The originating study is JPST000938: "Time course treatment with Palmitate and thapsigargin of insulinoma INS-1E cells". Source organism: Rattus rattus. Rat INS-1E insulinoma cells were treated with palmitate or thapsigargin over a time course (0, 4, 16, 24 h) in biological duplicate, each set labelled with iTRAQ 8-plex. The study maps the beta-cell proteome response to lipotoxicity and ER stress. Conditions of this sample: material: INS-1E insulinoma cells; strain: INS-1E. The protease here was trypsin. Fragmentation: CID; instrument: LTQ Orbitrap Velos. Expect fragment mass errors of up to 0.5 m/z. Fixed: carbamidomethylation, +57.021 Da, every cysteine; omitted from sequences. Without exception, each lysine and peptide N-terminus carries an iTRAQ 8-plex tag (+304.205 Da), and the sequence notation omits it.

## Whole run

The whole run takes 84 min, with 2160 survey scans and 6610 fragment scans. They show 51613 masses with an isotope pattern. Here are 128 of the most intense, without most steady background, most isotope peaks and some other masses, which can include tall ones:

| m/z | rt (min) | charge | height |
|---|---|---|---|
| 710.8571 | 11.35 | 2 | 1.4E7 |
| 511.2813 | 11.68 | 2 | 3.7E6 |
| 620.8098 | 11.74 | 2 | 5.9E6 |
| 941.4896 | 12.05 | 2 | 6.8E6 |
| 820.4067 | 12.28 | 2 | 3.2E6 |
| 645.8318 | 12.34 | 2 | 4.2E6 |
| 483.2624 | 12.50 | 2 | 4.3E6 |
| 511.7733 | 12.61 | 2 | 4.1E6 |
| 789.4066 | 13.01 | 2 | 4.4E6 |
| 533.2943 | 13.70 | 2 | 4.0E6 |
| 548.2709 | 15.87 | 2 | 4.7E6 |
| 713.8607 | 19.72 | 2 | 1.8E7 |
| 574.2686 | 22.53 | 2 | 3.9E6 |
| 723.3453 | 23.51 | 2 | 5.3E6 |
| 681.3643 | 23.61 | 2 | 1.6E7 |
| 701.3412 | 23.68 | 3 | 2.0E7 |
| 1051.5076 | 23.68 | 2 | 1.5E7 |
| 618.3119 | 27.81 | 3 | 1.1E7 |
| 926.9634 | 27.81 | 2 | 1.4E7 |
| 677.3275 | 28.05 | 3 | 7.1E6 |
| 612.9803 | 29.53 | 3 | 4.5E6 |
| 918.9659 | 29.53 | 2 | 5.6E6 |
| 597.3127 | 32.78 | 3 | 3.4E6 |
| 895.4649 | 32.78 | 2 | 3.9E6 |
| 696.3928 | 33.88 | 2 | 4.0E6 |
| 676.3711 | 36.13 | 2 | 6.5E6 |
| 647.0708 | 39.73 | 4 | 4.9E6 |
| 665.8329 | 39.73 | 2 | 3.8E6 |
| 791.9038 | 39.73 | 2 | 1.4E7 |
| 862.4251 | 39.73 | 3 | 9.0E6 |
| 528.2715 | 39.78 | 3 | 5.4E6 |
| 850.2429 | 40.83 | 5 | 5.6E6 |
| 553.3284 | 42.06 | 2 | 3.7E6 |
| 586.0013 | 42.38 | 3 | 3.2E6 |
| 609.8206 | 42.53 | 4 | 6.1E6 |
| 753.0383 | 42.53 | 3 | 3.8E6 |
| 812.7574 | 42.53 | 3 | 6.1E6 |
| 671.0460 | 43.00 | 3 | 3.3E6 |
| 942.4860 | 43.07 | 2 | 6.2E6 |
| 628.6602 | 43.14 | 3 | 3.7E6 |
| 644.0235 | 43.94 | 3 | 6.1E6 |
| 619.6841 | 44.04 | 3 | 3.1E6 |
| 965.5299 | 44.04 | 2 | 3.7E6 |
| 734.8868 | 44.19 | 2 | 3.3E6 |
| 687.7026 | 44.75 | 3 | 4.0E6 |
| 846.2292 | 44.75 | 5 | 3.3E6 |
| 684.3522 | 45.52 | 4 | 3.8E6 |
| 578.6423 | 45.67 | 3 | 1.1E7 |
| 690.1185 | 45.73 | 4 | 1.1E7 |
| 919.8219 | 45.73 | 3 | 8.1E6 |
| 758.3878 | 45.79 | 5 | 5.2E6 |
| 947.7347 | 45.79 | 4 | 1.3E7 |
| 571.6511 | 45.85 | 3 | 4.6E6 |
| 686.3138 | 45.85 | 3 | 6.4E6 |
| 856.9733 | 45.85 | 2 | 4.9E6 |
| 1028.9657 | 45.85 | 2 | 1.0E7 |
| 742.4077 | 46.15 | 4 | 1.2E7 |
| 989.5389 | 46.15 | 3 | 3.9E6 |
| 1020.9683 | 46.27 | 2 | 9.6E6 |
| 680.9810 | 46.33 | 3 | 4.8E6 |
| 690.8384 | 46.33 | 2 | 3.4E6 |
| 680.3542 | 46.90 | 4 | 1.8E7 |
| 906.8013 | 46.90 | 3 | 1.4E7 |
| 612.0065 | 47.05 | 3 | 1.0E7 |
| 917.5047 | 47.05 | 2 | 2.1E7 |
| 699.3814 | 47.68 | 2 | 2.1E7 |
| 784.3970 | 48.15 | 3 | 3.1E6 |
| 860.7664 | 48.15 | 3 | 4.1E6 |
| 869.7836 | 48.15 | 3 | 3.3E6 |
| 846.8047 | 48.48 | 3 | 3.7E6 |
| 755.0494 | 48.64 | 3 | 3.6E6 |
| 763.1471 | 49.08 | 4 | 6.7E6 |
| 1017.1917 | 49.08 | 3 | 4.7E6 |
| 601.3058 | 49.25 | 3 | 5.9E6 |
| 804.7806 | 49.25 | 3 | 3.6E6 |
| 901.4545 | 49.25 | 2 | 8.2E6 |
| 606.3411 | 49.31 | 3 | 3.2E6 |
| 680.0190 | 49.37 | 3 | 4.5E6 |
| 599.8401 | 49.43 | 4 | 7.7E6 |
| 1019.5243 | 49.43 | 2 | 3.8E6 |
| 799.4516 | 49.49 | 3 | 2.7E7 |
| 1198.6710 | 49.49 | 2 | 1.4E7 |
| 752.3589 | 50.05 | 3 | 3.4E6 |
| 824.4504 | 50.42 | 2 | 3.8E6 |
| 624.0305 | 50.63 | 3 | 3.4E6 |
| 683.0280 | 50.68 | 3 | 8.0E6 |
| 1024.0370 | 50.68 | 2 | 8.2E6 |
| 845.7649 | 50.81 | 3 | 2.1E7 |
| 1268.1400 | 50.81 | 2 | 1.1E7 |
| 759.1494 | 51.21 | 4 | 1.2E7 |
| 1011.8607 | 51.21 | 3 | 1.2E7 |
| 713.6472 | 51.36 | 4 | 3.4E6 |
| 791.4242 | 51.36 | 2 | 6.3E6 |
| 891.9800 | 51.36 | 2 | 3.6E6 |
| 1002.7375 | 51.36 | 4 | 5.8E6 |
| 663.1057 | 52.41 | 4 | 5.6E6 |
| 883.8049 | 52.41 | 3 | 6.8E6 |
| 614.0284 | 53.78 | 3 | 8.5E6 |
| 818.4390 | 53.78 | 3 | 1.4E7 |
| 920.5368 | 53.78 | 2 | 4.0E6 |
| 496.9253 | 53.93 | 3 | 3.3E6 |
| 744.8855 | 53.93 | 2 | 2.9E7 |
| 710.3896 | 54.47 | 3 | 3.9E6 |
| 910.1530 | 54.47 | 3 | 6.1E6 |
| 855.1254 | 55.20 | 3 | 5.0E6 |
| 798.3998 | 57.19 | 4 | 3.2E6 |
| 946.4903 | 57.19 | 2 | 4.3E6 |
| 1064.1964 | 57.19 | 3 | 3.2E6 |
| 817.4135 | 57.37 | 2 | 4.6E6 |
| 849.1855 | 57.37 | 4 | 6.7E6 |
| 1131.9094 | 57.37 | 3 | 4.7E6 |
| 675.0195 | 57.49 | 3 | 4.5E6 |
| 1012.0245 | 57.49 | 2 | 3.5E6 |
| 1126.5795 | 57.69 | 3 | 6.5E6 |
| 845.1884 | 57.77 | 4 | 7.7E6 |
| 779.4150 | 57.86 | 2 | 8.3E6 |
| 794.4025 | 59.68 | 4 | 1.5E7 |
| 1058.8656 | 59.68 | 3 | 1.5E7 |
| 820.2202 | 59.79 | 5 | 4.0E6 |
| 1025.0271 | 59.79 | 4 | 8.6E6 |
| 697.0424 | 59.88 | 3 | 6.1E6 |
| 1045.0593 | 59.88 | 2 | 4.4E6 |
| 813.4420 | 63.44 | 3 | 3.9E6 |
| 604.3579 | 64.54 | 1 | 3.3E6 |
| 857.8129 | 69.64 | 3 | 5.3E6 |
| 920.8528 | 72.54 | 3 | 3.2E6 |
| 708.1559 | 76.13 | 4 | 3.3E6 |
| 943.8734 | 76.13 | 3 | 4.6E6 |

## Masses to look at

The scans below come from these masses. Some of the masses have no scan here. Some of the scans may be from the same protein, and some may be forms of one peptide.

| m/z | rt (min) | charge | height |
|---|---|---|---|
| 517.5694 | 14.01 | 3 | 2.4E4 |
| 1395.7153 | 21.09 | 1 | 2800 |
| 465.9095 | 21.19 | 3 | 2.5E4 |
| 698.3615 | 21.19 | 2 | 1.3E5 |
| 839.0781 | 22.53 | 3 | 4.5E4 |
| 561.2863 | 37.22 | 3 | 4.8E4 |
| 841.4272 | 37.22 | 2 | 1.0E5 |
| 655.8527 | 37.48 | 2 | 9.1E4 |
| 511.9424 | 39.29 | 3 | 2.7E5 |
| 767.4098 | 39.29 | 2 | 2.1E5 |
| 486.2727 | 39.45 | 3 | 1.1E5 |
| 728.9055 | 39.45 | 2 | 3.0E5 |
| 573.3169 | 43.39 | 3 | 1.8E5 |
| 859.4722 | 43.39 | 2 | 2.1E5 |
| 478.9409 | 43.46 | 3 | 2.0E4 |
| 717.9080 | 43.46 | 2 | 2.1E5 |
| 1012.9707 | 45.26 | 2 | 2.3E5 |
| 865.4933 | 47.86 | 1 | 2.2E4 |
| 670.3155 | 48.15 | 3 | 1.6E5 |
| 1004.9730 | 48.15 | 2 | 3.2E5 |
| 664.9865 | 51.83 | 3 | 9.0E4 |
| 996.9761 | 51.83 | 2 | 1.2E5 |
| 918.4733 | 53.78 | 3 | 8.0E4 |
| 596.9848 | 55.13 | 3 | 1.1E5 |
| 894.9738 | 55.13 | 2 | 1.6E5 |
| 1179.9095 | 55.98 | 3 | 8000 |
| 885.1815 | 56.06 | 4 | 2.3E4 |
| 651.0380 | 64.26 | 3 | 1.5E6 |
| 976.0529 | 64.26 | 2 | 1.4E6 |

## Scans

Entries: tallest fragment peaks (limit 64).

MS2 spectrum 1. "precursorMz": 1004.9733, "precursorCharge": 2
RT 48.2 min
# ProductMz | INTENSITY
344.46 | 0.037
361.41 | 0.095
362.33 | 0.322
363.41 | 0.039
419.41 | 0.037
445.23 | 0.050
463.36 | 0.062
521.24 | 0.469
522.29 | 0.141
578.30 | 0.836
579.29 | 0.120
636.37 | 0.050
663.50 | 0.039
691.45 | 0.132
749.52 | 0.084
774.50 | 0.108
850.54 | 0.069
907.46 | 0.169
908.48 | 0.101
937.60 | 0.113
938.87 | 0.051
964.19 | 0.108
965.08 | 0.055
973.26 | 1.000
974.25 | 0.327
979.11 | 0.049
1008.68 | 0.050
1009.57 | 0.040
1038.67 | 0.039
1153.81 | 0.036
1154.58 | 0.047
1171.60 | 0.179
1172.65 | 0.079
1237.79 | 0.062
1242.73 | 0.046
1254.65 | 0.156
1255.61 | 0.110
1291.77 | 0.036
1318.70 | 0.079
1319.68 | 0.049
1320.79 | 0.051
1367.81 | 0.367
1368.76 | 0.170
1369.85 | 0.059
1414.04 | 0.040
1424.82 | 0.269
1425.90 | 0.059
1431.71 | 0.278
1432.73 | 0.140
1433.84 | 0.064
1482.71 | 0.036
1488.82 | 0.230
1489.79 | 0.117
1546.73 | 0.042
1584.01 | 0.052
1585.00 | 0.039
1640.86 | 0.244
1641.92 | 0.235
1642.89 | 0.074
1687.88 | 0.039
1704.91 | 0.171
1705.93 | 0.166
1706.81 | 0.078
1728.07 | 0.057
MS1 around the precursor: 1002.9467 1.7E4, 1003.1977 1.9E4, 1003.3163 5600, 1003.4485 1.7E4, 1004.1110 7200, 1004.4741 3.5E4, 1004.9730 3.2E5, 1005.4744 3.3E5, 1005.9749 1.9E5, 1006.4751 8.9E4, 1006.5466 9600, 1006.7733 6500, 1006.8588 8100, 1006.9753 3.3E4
Putative IDs:
1. GTDIM[+15.9949]YTGTLDCWR, high
Source protein: ADP/ATP translocase 2 (Slc25a5, Q09073, Rattus norvegicus)
Ion assignments:
578.30 b3
521.24 y3
362.33 b1
1431.71 y11
1488.82 b11
1171.60 y9
907.46 y7
522.29 y3 M+1
1432.73 y11 M+1
691.45 b4
579.29 b3 M+1
1489.79 b11 M+1
908.48 y7 M+1
361.41 y2
749.52 y5
1172.65 y9 M+1
1318.70 y10
850.54 y6
463.36 b2
636.37 y4
1319.68 y10 M+1
1154.58 y9-NH3
1242.73 b9-H2O
1546.73 y12
363.41 b1 M+1
663.50 a4

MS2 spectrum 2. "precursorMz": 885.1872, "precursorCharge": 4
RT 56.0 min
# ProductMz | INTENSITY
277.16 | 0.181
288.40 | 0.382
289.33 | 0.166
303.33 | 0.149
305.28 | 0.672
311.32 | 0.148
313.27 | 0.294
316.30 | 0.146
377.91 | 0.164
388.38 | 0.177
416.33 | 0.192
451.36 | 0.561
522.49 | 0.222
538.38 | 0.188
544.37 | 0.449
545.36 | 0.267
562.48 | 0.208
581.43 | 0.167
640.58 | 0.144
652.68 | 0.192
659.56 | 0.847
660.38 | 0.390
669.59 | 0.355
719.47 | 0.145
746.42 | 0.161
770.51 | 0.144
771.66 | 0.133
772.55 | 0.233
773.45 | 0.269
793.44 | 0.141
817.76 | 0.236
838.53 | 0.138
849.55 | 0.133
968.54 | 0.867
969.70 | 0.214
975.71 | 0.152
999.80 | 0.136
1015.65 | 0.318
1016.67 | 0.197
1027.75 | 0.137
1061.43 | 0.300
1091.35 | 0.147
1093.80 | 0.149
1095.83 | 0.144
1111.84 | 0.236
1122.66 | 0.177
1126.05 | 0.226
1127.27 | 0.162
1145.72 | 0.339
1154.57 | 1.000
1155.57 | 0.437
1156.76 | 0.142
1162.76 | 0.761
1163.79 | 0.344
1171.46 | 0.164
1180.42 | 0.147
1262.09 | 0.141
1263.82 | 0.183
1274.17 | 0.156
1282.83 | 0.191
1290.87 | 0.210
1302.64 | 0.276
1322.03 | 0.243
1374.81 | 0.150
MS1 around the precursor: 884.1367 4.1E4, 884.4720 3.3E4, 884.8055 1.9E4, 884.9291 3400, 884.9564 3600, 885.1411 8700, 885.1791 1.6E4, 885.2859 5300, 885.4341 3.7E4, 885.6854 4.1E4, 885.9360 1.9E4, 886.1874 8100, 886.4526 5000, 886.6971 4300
Putative IDs:
1. M[+15.9949]NESDAWFEEKQQQFENLDQQLR, high
Source protein: Sorting nexin-2 (Snx2, F7ENB2, Rattus norvegicus)
Ion assignments:
1154.57 b7
968.54 b6
659.56 y5
1162.76 y9
544.37 y4
1155.57 b7 M+1
660.38 y5 M+1
288.40 y2
1163.79 y9 M+1
1145.72 y9-NH3
1015.65 y8
772.55 y6
969.70 b6 M+1
1290.87 y10
1016.67 y8 M+1
416.33 y3
538.38 a2
1374.81 b17-H2O²⁺
1262.09 b15²⁺

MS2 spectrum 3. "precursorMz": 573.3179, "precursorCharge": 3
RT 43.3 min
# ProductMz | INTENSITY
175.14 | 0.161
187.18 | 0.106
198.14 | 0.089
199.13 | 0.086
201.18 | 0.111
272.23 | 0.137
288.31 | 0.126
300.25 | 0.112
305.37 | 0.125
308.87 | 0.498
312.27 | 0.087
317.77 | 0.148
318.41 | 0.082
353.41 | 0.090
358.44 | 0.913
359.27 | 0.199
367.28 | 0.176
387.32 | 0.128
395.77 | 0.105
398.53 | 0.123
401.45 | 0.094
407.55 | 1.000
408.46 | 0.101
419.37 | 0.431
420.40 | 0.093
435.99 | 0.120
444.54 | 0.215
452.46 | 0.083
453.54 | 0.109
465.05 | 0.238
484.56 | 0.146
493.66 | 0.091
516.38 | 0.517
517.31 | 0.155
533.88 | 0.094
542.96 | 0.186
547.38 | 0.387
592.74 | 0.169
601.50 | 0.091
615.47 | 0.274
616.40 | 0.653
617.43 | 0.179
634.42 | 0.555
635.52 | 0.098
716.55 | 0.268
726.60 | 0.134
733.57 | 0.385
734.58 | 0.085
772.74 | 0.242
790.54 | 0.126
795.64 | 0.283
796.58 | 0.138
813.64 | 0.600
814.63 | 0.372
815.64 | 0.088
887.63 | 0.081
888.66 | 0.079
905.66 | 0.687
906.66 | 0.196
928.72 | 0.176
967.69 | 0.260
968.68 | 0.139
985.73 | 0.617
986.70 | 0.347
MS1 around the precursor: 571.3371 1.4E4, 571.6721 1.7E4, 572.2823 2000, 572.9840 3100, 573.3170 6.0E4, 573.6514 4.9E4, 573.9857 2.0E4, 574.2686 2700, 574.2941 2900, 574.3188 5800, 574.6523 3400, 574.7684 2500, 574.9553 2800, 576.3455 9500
Putative IDs:
1. NQSVGDPTVDLIR, high
Source protein: Lysosome membrane protein 2 (Scarb2, P27615, Rattus norvegicus)
Ion assignments:
407.55 y7²⁺
905.66 b6
616.40 b3-H2O
985.73 y9
813.64 y7
634.42 b3
516.38 y4
419.37 b1
547.38 b2
733.57 b4
814.63 y7 M+1
986.70 y9 M+1
615.47 y5
716.55 y6
772.74 b12²⁺
465.05 y8²⁺
906.66 b6 M+1
542.96 y10²⁺
928.72 y8
175.14 y1
517.31 y4 M+1
288.31 y2
790.54 b5
453.54 b6²⁺
635.52 b3 M+1
401.45 y3
420.40 b1 M+1
493.66 y9²⁺
734.58 b4 M+1

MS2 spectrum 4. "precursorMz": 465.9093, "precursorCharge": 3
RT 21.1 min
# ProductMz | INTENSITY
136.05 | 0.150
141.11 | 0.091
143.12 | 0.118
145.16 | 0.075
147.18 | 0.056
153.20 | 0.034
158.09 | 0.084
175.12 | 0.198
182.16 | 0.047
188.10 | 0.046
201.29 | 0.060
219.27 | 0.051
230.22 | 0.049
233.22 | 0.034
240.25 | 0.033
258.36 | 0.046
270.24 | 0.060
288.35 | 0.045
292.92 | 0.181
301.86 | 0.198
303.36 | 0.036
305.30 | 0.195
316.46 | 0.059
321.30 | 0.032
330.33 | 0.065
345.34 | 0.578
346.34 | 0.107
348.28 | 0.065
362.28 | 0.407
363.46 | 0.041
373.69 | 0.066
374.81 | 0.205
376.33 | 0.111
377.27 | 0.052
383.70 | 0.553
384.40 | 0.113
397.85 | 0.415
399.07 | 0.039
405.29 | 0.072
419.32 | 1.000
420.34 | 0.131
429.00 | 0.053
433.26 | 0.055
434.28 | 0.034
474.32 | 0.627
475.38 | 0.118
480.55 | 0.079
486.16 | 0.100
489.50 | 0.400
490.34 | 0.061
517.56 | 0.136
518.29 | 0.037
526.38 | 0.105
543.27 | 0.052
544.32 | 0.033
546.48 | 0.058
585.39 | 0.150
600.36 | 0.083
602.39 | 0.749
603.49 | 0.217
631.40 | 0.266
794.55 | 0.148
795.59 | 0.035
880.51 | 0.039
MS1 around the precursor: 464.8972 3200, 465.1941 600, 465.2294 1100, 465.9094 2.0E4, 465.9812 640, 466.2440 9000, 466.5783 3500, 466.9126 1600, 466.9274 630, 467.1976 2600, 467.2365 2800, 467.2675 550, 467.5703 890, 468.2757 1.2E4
Putative IDs:
1. GGPN[+0.9840]YQEGLR, fairly high
Source protein: ATP-citrate synthase (Acly, P16638, Rattus norvegicus)
Ion assignments:
419.32 b2
602.39 y5
474.32 y4
345.34 y3
397.85 b5²⁺
362.28 b1
489.50 y8²⁺
631.40 b4
603.49 y5 M+1
175.12 y1
301.86 y5²⁺
292.92 y5-H2O²⁺
136.05 Imm-Y
585.39 y5-NH3
794.55 b5
517.56 b7-H2O²⁺ or y9²⁺
420.34 b2 M+1
475.38 y4 M+1
526.38 b7²⁺
158.09 y1-NH3
270.24 y2-H2O
288.35 y2
363.46 b1 M+1
880.51 y7
795.59 b5 M+1

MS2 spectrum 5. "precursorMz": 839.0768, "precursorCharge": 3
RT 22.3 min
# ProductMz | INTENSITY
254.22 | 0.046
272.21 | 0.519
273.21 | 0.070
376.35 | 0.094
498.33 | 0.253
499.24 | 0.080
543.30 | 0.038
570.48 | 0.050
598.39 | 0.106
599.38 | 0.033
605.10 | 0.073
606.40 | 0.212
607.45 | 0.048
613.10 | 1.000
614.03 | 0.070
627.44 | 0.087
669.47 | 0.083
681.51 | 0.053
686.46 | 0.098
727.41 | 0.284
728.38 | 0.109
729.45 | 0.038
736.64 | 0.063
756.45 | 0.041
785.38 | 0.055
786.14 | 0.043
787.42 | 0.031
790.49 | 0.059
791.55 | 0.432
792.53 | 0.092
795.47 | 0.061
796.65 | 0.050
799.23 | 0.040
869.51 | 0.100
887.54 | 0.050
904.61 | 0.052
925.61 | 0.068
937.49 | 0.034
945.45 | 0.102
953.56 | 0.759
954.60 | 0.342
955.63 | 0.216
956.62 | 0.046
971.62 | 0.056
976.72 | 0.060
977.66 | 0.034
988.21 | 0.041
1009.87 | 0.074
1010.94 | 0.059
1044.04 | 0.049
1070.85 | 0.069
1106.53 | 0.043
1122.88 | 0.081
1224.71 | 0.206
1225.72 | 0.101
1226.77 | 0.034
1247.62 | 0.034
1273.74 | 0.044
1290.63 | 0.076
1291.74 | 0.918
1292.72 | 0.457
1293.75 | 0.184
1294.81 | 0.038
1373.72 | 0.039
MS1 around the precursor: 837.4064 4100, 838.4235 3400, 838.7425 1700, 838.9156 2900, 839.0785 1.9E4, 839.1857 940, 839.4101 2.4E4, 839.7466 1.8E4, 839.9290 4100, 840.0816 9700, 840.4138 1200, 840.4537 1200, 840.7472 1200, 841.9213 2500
Putative IDs:
1. ATEPGSEVTDPRQSEEPEPR, fairly high
Source protein: DNA-directed RNA polymerase I subunit RPA34 (Polr1g, A6J8M5, Rattus norvegicus)
Ion assignments:
613.10 y10²⁺
1291.74 b10
953.56 y8-H2O
272.21 y2
1292.72 b10 M+1
954.60 y8-H2O M+1
498.33 y4
606.40 b3
1224.71 y10
945.45 b15²⁺
1225.72 y10 M+1
869.51 y15-H2O²⁺
376.35 b1
627.44 y5
1122.88 b18²⁺
499.24 y4 M+1
976.72 b7
971.62 y8
607.45 b3 M+1
254.22 y2-H2O
1273.74 b10-H2O
756.45 y6
977.66 b7 M+1

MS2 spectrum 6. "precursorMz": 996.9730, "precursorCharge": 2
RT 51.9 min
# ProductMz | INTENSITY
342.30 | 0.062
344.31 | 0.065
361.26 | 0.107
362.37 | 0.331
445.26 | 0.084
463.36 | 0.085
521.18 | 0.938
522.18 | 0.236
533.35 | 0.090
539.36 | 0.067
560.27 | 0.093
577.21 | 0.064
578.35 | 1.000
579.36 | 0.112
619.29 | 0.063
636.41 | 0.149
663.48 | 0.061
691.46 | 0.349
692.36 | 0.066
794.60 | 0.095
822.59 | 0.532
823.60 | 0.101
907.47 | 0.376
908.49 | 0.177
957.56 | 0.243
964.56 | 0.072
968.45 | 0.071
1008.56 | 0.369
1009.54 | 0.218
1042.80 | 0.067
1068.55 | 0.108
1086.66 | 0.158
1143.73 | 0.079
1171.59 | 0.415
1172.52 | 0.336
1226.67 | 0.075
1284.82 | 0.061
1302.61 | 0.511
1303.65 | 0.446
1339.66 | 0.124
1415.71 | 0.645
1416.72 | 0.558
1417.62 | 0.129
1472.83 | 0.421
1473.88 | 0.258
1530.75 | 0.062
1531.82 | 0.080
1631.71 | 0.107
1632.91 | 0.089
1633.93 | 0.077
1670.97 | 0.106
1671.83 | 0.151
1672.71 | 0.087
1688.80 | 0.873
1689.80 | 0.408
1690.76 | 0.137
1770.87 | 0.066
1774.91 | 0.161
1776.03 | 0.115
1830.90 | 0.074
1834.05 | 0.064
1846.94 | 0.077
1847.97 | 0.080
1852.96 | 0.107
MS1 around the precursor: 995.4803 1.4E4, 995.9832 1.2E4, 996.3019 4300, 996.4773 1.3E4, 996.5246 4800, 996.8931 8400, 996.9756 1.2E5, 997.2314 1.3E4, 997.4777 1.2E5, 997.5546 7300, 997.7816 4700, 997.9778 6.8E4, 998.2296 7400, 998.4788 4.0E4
Compared with scan 1, this peptide measures about 16.00 Da lighter. Recurring here: that scan's b2, b3, b4, y2, y3, y4, y7 and y9. Shifted by that mass: that scan's b11 to 1472.83, y10 to 1302.61, y11 to 1415.71, y12 to 1530.75.
Putative IDs:
1. GTDIMYTGTLDCWR, high
Source protein: ADP/ATP translocase 2 (Slc25a5, Q09073, Rattus norvegicus)
Ion assignments:
578.35 b3
521.18 y3
1415.71 y11
1416.72 y11 M+1
822.59 b5
1302.61 y10
1303.65 y10 M+1
1472.83 b11
1171.59 y9
907.47 y7
1008.56 y8
691.46 b4
1172.52 y9 M+1
362.37 b1
1473.88 b11 M+1
957.56 a6
522.18 y3 M+1
1009.54 y8 M+1
908.49 y7 M+1
1086.66 b7
636.41 y4
1339.66 b10-H2O
579.36 b3 M+1
1068.55 b7-H2O
1631.71 y13
361.26 y2
823.60 b5 M+1
794.60 a5
560.27 b3-H2O
463.36 b2
445.26 b2-H2O or y7-H2O²⁺
1143.73 b8
1226.67 b9-H2O
968.45 b6-NH3
692.36 b4 M+1
344.31 y2-NH3
619.29 y4-NH3
1530.75 y12
663.48 a4

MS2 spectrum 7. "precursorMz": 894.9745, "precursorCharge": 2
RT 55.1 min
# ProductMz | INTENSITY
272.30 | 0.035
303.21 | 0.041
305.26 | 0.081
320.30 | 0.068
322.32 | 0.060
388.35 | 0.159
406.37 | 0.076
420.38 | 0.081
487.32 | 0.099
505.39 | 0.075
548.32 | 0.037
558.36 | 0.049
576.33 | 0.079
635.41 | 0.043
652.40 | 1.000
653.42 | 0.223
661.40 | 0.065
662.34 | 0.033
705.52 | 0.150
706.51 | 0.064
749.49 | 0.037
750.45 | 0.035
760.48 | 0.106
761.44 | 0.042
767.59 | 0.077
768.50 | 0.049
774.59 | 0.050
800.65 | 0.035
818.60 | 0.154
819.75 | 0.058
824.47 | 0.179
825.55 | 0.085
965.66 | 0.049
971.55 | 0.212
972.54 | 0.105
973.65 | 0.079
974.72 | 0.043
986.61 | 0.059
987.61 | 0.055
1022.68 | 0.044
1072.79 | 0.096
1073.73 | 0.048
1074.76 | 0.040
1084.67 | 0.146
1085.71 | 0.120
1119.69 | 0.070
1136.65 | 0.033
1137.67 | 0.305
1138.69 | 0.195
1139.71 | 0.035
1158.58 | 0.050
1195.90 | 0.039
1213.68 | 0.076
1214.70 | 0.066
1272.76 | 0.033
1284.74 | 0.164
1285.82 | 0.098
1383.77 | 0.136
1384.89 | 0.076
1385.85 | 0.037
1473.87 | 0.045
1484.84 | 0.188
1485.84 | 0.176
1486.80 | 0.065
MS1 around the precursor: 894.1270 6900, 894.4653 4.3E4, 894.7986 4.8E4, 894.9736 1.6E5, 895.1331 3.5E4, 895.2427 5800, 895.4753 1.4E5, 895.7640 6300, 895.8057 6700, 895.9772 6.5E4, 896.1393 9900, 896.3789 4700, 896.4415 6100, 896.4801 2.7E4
Putative IDs:
1. TVAEIFGN[+0.9840]SNYLR, fairly high
Source protein: 26S proteasome non-ATPase regulatory subunit 5 (Psmd5, G3V8G2, Rattus norvegicus)
Ion assignments:
652.40 y5
1137.67 b8
653.42 y5 M+1
971.55 y8
1138.69 b8 M+1
1484.84 b11-NH3
824.47 y7
1485.84 b11-NH3 M+1
1284.74 y11
818.60 b5
705.52 b4
1084.67 y9
1383.77 y12
1085.71 y9 M+1
972.54 y8 M+1
487.32 b2-H2O
1285.82 y11 M+1
825.55 y7 M+1
576.33 b3
767.59 y6
1384.89 y12 M+1
406.37 b1
1213.68 y10
505.39 b2
1119.69 b8-H2O
1214.70 y10 M+1
706.51 b4 M+1
819.75 b5 M+1
768.50 y6 M+1
558.36 b3-H2O
965.66 b6
1473.87 a11
1022.68 b7
635.41 y5-NH3
749.49 y6-H2O
800.65 b5-H2O

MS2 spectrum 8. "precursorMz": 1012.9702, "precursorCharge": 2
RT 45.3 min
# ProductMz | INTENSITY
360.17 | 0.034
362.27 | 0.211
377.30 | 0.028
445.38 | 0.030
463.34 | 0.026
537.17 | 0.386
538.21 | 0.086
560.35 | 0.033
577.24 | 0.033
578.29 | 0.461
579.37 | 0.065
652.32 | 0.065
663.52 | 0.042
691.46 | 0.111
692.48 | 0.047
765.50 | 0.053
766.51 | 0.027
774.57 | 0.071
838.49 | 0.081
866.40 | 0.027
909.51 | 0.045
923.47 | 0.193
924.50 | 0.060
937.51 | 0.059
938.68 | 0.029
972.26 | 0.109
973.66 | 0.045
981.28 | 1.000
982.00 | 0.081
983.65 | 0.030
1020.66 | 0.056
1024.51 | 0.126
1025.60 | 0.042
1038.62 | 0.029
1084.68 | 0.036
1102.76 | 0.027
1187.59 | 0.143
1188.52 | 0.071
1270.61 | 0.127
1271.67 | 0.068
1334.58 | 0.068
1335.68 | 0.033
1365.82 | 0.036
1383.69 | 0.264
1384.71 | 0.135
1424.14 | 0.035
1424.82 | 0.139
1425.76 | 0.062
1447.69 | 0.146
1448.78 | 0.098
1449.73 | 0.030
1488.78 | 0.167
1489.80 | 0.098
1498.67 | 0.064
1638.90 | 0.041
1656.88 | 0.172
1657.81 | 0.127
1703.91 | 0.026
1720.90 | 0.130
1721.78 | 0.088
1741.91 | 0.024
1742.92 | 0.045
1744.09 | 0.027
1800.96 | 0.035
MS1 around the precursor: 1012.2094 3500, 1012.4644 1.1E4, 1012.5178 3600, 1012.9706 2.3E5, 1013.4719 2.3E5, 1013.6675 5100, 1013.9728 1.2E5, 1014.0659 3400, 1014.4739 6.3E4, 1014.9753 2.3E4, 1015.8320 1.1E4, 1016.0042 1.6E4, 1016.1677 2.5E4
Compared with scan 1, the neutral mass is about 15.99 Da heavier. Shared peaks include that scan's b1, b2, b3, b4 and b11. Shifted by that mass: that scan's y2 to 377.30, y3 to 537.17, y4 to 652.32, y5 to 765.50, y6 to 866.40.
Putative IDs:
1. GTDIM[+15.9949]YTGTLDCW[+15.9949]R, medium
Source protein: ADP/ATP translocase 2 (Slc25a5, Q09073, Rattus norvegicus), if the peptide is right
Ion assignments:
578.29 b3
537.17 y3
362.27 b1
923.47 y7
1488.78 b11
1447.69 y11
1187.59 y9
1024.51 y8
691.46 b4
1489.80 b11 M+1
1448.78 y11 M+1
538.21 y3 M+1
838.49 b5
1188.52 y9 M+1
1334.58 y10
652.32 y4
579.37 b3 M+1
924.50 y7 M+1
765.50 y5
692.48 b4 M+1
973.66 a6
663.52 a4
1025.60 y8 M+1
1084.68 b7-H2O
360.17 y2-NH3
1335.68 y10 M+1
560.35 b3-H2O
445.38 b2-H2O
983.65 b6-H2O
377.30 y2
866.40 y6
766.51 y5 M+1
463.34 b2

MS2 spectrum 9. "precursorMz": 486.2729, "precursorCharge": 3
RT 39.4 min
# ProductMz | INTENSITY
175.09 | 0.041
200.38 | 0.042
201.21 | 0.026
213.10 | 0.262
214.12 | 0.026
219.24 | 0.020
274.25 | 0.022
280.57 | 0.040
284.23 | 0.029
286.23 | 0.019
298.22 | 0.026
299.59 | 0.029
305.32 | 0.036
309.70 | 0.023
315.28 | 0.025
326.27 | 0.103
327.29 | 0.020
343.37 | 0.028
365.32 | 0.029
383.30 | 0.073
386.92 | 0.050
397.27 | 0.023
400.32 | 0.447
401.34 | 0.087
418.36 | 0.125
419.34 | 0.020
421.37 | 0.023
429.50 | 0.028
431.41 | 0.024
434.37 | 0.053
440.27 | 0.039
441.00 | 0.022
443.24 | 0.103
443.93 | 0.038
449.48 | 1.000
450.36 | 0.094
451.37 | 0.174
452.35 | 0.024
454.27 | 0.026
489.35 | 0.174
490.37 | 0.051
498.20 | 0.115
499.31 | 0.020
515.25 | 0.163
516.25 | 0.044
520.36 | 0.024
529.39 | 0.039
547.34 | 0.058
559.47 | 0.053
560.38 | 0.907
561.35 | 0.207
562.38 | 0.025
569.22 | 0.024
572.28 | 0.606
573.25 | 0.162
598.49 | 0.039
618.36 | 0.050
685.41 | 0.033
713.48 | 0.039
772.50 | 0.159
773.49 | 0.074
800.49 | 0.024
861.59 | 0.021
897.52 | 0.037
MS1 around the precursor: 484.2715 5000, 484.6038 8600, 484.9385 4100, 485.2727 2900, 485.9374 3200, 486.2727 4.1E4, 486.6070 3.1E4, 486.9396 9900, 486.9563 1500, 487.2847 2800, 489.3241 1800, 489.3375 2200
Putative IDs:
1. LAAPDLGDPQR, high
Source protein: PRA1 family protein (Praf2, A0A0G2JTX2, Rattus norvegicus)
Ion assignments:
449.48 y8²⁺
560.38 b3
572.28 y5
400.32 y3
561.35 b3 M+1
489.35 b2
515.25 y4
573.25 y5 M+1
772.50 b5
418.36 b1
498.20 y4-NH3
443.24 b6²⁺
401.34 y3 M+1
773.49 b5 M+1
490.37 b2 M+1
516.25 y4 M+1
175.09 y1
897.52 y8
685.41 y6
343.37 y6²⁺
800.49 y7
419.34 b1 M+1
499.31 y4-NH3 M+1

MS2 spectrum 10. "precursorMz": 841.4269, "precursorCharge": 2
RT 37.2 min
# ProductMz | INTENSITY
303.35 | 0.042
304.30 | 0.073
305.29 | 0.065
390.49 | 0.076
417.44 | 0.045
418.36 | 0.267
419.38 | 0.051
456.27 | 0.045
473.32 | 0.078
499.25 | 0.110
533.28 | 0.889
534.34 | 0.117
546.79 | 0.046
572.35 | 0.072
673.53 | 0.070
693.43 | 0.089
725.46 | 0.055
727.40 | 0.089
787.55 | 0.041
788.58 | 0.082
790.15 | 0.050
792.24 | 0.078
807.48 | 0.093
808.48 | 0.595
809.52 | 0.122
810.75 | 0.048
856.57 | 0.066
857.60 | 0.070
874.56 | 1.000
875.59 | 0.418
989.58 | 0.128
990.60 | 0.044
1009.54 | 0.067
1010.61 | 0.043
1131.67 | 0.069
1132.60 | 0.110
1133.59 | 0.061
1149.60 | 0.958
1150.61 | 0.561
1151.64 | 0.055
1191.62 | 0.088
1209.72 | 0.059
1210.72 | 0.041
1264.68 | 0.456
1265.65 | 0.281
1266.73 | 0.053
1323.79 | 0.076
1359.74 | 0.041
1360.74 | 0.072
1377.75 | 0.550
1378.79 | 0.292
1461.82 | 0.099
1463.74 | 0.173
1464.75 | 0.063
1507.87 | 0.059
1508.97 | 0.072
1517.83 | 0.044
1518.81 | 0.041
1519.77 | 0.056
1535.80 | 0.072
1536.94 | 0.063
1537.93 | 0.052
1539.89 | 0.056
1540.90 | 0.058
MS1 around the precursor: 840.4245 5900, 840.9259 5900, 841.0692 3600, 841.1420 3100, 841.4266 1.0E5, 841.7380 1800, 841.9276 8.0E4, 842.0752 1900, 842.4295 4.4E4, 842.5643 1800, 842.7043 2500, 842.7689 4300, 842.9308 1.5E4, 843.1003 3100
Putative IDs:
1. LDCDSNTVNLAR, high
Source protein: E3 ubiquitin-protein ligase RNF146 (Rnf146, Q5XIK5, Rattus norvegicus)
Ion assignments:
874.56 y8
1149.60 y10
533.28 b2
808.48 b4
1150.61 y10 M+1
1264.68 y11
875.59 y8 M+1
1265.65 y11 M+1
418.36 b1
989.58 y9
809.52 b4 M+1
534.34 b2 M+1
1132.60 y10-NH3
693.43 b3
1191.62 b8-H2O
473.32 y4
1323.79 b9
390.49 a1
572.35 y5
857.60 y8-NH3
673.53 y6
1131.67 y10-H2O
1009.54 b6
856.57 y8-H2O
1133.59 y10-NH3 M+1
1507.87 b11
1209.72 b8
419.38 b1 M+1
456.27 y4-NH3
990.60 y9 M+1
1010.61 b6 M+1
1210.72 b8 M+1
787.55 y7

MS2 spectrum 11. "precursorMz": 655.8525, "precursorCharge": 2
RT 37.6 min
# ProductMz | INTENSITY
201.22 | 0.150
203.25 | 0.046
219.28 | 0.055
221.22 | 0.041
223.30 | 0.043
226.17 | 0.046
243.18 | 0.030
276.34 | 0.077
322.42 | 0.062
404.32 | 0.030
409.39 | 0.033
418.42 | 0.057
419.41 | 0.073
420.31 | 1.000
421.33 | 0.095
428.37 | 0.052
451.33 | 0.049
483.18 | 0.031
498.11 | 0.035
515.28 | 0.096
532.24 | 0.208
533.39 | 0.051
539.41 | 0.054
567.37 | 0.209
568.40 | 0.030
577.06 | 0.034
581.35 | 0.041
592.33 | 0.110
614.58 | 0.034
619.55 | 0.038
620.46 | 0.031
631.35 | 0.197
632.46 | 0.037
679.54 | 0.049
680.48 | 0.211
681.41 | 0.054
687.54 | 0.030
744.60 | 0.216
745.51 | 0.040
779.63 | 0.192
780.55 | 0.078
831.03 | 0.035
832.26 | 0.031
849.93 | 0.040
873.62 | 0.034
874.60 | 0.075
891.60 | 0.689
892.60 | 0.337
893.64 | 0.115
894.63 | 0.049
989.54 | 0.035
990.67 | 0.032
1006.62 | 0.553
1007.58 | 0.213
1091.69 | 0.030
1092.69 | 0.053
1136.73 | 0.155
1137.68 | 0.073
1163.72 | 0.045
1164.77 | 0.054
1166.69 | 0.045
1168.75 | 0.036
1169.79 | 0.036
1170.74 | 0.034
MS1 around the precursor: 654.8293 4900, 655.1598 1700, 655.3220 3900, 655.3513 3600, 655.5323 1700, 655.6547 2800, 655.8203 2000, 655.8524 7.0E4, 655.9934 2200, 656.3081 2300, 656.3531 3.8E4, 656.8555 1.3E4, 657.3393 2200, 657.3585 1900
Putative IDs:
1. DFLVNQDR, high
Source protein: LRP chaperone MESD (Mesd, Q5U2R7, Rattus norvegicus)
Ion assignments:
420.31 b1
891.60 y7
892.60 y7 M+1
744.60 y6
680.48 b3
567.37 b2
532.24 y4
631.35 y5
779.63 b4
1136.73 b7
515.28 y4-NH3
421.33 b1 M+1
780.55 b4 M+1
874.60 y7-NH3
1137.68 b7 M+1
418.42 y3
681.41 b3 M+1
539.41 a2
533.39 y4 M+1
745.51 y6 M+1
632.46 y5 M+1
873.62 y7-H2O
568.40 b2 M+1

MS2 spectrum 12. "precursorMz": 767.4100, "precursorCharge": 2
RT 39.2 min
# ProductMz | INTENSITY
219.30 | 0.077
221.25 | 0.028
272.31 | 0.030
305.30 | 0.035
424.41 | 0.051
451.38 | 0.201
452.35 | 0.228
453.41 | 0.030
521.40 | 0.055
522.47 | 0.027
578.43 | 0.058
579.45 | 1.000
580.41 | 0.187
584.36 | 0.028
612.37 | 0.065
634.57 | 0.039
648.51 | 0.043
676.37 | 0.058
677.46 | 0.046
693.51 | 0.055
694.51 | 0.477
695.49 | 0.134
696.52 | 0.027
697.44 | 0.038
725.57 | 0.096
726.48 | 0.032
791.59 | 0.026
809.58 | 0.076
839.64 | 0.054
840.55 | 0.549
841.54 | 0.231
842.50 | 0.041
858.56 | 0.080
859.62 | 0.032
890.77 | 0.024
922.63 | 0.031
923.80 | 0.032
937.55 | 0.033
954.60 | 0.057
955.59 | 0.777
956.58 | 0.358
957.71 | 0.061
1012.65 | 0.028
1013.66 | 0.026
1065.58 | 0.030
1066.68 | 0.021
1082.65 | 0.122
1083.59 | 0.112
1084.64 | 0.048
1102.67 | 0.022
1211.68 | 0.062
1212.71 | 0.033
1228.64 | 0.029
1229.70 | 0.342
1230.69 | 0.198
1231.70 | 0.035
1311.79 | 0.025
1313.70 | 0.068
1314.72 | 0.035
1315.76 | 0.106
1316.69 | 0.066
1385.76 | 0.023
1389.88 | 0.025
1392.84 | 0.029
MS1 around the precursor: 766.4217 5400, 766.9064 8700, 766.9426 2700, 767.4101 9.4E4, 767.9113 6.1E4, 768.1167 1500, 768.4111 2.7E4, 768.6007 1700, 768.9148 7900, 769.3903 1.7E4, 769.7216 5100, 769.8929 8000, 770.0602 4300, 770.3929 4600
Putative IDs:
1. FCLDN[+0.9840]GAK, high
Source protein: Phosphoglycerate kinase 1 (Pgk1, P16617, Rattus norvegicus)
Ion assignments:
579.45 y3
955.59 b5
840.55 b4
694.51 y4
956.58 b5 M+1
841.54 b4 M+1
452.35 b1
451.38 y1
580.41 y3 M+1
695.49 y4 M+1
1082.65 y7
725.57 b3
809.58 y5
612.37 b2
424.41 a1
697.44 a3
937.55 b5-H2O
726.48 b3 M+1
922.63 y6
453.41 b1 M+1
1012.65 b6
584.36 a2
522.47 y2
791.59 y5-H2O

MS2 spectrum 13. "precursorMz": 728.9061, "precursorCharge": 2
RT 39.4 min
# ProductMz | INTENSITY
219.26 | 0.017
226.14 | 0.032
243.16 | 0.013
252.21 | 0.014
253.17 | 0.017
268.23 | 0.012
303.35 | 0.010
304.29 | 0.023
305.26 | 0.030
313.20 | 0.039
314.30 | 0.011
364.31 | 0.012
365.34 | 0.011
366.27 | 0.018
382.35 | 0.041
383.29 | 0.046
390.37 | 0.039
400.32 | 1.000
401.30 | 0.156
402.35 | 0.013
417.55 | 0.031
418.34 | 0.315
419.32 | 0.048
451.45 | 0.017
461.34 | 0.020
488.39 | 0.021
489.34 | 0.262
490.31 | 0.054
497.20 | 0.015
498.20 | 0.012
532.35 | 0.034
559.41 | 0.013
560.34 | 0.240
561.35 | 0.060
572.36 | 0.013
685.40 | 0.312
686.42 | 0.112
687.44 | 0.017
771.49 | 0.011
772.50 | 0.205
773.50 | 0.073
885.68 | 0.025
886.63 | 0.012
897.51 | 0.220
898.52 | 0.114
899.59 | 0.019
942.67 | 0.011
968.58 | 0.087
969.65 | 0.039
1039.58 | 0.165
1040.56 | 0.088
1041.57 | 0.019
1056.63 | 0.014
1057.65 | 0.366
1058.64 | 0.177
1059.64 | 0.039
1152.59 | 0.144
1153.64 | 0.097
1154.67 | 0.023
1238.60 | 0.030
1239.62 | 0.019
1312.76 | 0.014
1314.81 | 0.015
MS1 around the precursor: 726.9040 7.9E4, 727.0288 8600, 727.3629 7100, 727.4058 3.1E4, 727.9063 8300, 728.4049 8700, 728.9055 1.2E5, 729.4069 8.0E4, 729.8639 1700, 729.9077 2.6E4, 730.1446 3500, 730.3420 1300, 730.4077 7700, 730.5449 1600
Same neutral mass as scan 9, at another charge and at about the same time. Shared peaks include that scan's b1, b2, b3, b5, y3, y6 and y8.
Putative IDs:
1. LAAPDLGDPQR, high
Source protein: PRA1 family protein (Praf2, A0A0G2JTX2, Rattus norvegicus)
Ion assignments:
400.32 y3
1057.65 b8
418.34 b1
685.40 y6
489.34 b2
560.34 b3
897.51 y8
772.50 b5
1058.64 b8 M+1
1039.58 y10
401.30 y3 M+1
898.52 y8 M+1
686.42 y6 M+1
1040.56 y10 M+1
968.58 y9
773.50 b5 M+1
561.35 b3 M+1
490.31 b2 M+1
419.32 b1 M+1
383.29 y3-NH3
382.35 y3-H2O
969.65 y9 M+1
390.37 a1
532.35 a3
885.68 b6
1154.67 b9
461.34 a2
886.63 b6 M+1

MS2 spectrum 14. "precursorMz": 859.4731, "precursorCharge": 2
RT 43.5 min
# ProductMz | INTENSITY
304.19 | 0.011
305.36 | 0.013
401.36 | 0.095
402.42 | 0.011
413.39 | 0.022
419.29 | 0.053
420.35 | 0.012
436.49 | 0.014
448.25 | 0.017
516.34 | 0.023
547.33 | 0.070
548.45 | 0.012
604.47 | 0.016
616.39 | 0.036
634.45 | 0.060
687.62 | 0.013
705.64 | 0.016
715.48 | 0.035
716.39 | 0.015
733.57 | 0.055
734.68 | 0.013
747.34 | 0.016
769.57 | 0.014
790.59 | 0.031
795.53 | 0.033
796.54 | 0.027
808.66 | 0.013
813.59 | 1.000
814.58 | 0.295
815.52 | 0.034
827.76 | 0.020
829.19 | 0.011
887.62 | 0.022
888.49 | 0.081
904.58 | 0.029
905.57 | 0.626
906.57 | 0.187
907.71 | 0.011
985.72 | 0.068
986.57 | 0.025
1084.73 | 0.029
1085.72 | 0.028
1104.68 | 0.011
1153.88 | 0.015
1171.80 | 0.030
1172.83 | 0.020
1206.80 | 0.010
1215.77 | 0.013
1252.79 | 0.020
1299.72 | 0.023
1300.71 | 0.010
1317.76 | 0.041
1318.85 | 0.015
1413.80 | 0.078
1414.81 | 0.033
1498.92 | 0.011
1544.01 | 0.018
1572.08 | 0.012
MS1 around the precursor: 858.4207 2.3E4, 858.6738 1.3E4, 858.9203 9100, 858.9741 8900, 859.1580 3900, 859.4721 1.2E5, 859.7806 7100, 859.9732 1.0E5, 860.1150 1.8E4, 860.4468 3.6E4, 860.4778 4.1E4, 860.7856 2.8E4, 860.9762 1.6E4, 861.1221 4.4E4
The same neutral mass as scan 3, in a different charge state and at about the same time. Shared peaks include that scan's b2, b3, b4, b5, b6, y3, y4 and y7.
Putative IDs:
1. NQSVGDPTVDLIR, high
Source protein: Lysosome membrane protein 2 (Scarb2, P27615, Rattus norvegicus)
Ion assignments:
813.59 y7
905.57 b6
814.58 y7 M+1
906.57 b6 M+1
401.36 y3
888.49 b6-NH3
1413.80 b11-NH3
547.33 b2
634.45 b3
733.57 b4
419.29 b1
1317.76 b10
616.39 b3-H2O
715.48 b4-H2O
795.53 y7-H2O
1414.81 b11-NH3 M+1
790.59 b5
1171.80 y11
1084.73 y10
516.34 y4
887.62 b6-H2O
1172.83 y11 M+1
1318.85 b10 M+1
734.68 b4 M+1
548.45 b2 M+1
420.35 b1 M+1
402.42 y3 M+1

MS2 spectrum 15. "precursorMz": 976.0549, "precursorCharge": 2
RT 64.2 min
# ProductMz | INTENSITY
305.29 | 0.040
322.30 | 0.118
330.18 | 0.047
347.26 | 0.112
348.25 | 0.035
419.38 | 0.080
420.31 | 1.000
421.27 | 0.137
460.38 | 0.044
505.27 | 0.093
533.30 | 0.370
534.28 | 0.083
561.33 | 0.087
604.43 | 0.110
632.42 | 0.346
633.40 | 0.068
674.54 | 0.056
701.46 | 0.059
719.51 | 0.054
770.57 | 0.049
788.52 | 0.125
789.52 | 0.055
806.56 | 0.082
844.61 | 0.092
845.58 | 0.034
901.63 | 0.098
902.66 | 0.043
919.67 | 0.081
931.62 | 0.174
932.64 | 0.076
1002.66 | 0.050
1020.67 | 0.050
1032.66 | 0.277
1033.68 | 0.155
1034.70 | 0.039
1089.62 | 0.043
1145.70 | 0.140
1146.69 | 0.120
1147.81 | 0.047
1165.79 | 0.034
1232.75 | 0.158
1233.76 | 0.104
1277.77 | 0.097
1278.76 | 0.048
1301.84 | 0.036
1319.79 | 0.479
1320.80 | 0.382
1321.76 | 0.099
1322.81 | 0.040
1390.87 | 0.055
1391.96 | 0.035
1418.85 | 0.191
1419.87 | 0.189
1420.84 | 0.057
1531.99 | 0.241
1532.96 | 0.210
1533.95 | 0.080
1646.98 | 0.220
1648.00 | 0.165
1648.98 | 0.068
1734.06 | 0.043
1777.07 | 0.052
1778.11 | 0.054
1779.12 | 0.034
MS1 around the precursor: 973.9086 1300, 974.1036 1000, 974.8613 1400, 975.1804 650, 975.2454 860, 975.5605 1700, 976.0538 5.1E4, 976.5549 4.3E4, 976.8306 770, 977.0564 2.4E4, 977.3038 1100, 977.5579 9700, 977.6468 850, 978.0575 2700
Putative IDs:
1. DLVSSLTSGLLTIGDR, high
Source protein: ATP-citrate synthase (Acly, P16638, Rattus norvegicus)
Ion assignments:
420.31 b1
1319.79 y13
1320.80 y13 M+1
533.30 b2
632.42 b3
1032.66 y10
1531.99 y15
1532.96 y15 M+1
1418.85 y14
1419.87 y14 M+1
931.62 y9
1232.75 y12
1033.68 y10 M+1
1145.70 y11
421.27 b1 M+1
788.52 b5-H2O
347.26 y3
604.43 a3
1233.76 y12 M+1
901.63 b6-H2O
1277.77 b10
505.27 a2
844.61 y8
561.33 y5
534.28 b2 M+1
806.56 b5
919.67 b6
932.64 y9 M+1
633.40 b3 M+1
701.46 b4-H2O
674.54 y6
1390.87 b11
1778.11 b15 M+1
719.51 b4
1777.07 b15
1020.67 b7
1002.66 b7-H2O
770.57 y7-NH3
1278.76 b10 M+1
330.18 y3-NH3
460.38 y4
1089.62 b8-H2O
902.66 b6-H2O M+1
1301.84 y13-H2O
1391.96 b11 M+1
845.58 y8 M+1

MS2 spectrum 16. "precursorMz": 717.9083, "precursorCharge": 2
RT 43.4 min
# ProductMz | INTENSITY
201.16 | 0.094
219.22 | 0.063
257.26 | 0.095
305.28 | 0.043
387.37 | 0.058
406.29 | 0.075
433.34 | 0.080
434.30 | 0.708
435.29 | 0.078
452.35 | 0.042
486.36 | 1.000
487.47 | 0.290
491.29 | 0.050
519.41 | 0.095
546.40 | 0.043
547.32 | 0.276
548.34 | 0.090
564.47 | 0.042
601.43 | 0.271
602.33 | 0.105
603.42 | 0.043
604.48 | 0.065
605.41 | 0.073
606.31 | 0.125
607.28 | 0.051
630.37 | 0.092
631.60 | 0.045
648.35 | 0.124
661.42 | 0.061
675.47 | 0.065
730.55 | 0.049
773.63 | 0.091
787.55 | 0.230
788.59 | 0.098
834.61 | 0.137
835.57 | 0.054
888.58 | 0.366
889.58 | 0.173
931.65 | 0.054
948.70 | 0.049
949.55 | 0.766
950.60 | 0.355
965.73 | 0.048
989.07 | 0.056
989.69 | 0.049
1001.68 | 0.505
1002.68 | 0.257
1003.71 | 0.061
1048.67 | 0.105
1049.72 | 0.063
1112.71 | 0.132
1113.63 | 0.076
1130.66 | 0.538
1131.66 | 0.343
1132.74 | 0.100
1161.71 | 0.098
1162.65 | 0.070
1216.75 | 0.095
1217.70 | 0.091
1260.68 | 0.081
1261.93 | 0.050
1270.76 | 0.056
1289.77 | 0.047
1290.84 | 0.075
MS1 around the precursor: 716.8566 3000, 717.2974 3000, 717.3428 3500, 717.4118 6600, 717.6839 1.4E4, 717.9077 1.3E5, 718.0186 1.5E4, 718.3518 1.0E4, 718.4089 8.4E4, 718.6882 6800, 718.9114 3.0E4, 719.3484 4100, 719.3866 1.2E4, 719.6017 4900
Putative IDs:
1. ELTGEDVLVR, high
Source protein: 26S proteasome non-ATPase regulatory subunit 5 (Psmd5, G3V8G2, Rattus norvegicus)
Ion assignments:
486.36 y4
949.55 b6
434.30 b1
1001.68 y9
888.58 y8
950.60 b6 M+1
487.47 y4 M+1
547.32 b2
601.43 y5
1002.68 y9 M+1
787.55 y7
889.58 y8 M+1
834.61 b5
648.35 b3
1048.67 b7
602.33 y5 M+1
788.59 y7 M+1
1161.71 b8
257.26 y2-NH3
519.41 a2
630.37 b3-H2O
548.34 b2 M+1
1260.68 b9
435.29 b1 M+1
406.29 a1
1162.65 b8 M+1
1049.72 b7 M+1
387.37 y3
835.57 b5 M+1
931.65 b6-H2O
730.55 y6

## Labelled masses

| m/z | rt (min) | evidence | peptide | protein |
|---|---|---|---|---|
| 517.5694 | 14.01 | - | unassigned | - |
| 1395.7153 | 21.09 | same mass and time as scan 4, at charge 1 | GGPN[+0.9840]YQEGLR | Acly |
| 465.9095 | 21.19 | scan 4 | GGPN[+0.9840]YQEGLR | Acly |
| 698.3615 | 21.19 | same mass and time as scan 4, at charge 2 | GGPN[+0.9840]YQEGLR | Acly |
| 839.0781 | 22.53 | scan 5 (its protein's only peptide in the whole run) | ATEPGSEVTDPRQSEEPEPR | Polr1g (rests on one peptide) |
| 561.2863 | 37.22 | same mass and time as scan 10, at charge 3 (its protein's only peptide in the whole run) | LDCDSNTVNLAR | Rnf146 (rests on one peptide) |
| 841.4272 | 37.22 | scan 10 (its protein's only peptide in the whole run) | LDCDSNTVNLAR | Rnf146 (rests on one peptide) |
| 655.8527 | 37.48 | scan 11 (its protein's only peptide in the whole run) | DFLVNQDR | Mesd (rests on one peptide) |
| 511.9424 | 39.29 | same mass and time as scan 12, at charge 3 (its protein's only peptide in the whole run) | FCLDN[+0.9840]GAK | Pgk1 (rests on one peptide) |
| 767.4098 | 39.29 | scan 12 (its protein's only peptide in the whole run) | FCLDN[+0.9840]GAK | Pgk1 (rests on one peptide) |
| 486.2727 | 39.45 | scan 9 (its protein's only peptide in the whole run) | LAAPDLGDPQR | Praf2 (rests on one peptide) |
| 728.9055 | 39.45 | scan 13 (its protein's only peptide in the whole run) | LAAPDLGDPQR | Praf2 (rests on one peptide) |
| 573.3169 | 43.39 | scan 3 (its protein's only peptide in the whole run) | NQSVGDPTVDLIR | Scarb2 (rests on one peptide) |
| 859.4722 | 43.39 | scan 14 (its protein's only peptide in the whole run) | NQSVGDPTVDLIR | Scarb2 (rests on one peptide) |
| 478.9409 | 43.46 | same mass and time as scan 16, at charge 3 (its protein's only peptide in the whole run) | ELTGEDVLVR | Psmd5 (rests on one peptide) |
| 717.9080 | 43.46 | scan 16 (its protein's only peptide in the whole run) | ELTGEDVLVR | Psmd5 (rests on one peptide) |
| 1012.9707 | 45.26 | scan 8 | GTDIM[+15.9949]YTGTLDCW[+15.9949]R (uncertain) | Slc25a5, if the peptide is right |
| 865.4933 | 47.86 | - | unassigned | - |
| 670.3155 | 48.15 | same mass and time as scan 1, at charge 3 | GTDIM[+15.9949]YTGTLDCWR | Slc25a5 |
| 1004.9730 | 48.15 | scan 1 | GTDIM[+15.9949]YTGTLDCWR | Slc25a5 |
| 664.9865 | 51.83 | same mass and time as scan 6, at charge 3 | GTDIMYTGTLDCWR | Slc25a5 |
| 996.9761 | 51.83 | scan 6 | GTDIMYTGTLDCWR | Slc25a5 |
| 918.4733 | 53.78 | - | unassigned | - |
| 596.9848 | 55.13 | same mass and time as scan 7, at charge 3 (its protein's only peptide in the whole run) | TVAEIFGN[+0.9840]SNYLR | Psmd5 (rests on one peptide) |
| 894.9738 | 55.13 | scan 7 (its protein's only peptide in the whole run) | TVAEIFGN[+0.9840]SNYLR | Psmd5 (rests on one peptide) |
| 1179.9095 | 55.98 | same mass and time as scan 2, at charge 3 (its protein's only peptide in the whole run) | M[+15.9949]NESDAWFEEKQQQFENLDQQLR | Snx2 (rests on one peptide) |
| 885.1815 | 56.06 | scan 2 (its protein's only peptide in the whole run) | M[+15.9949]NESDAWFEEKQQQFENLDQQLR | Snx2 (rests on one peptide) |
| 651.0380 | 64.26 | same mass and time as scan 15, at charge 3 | DLVSSLTSGLLTIGDR | Acly |
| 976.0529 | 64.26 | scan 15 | DLVSSLTSGLLTIGDR | Acly |

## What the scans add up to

- Scans 4 and 15: 2 peptides of ATP-citrate synthase (Acly, P16638, Rattus norvegicus). These scans cover residues 380-389 and 918-933 of its 1100 residues.
- Scans 7 and 16: 2 peptides of 26S proteasome non-ATPase regulatory subunit 5 (Psmd5, G3V8G2, Rattus norvegicus). These scans cover residues 215-224 and 468-480 of its 504 residues.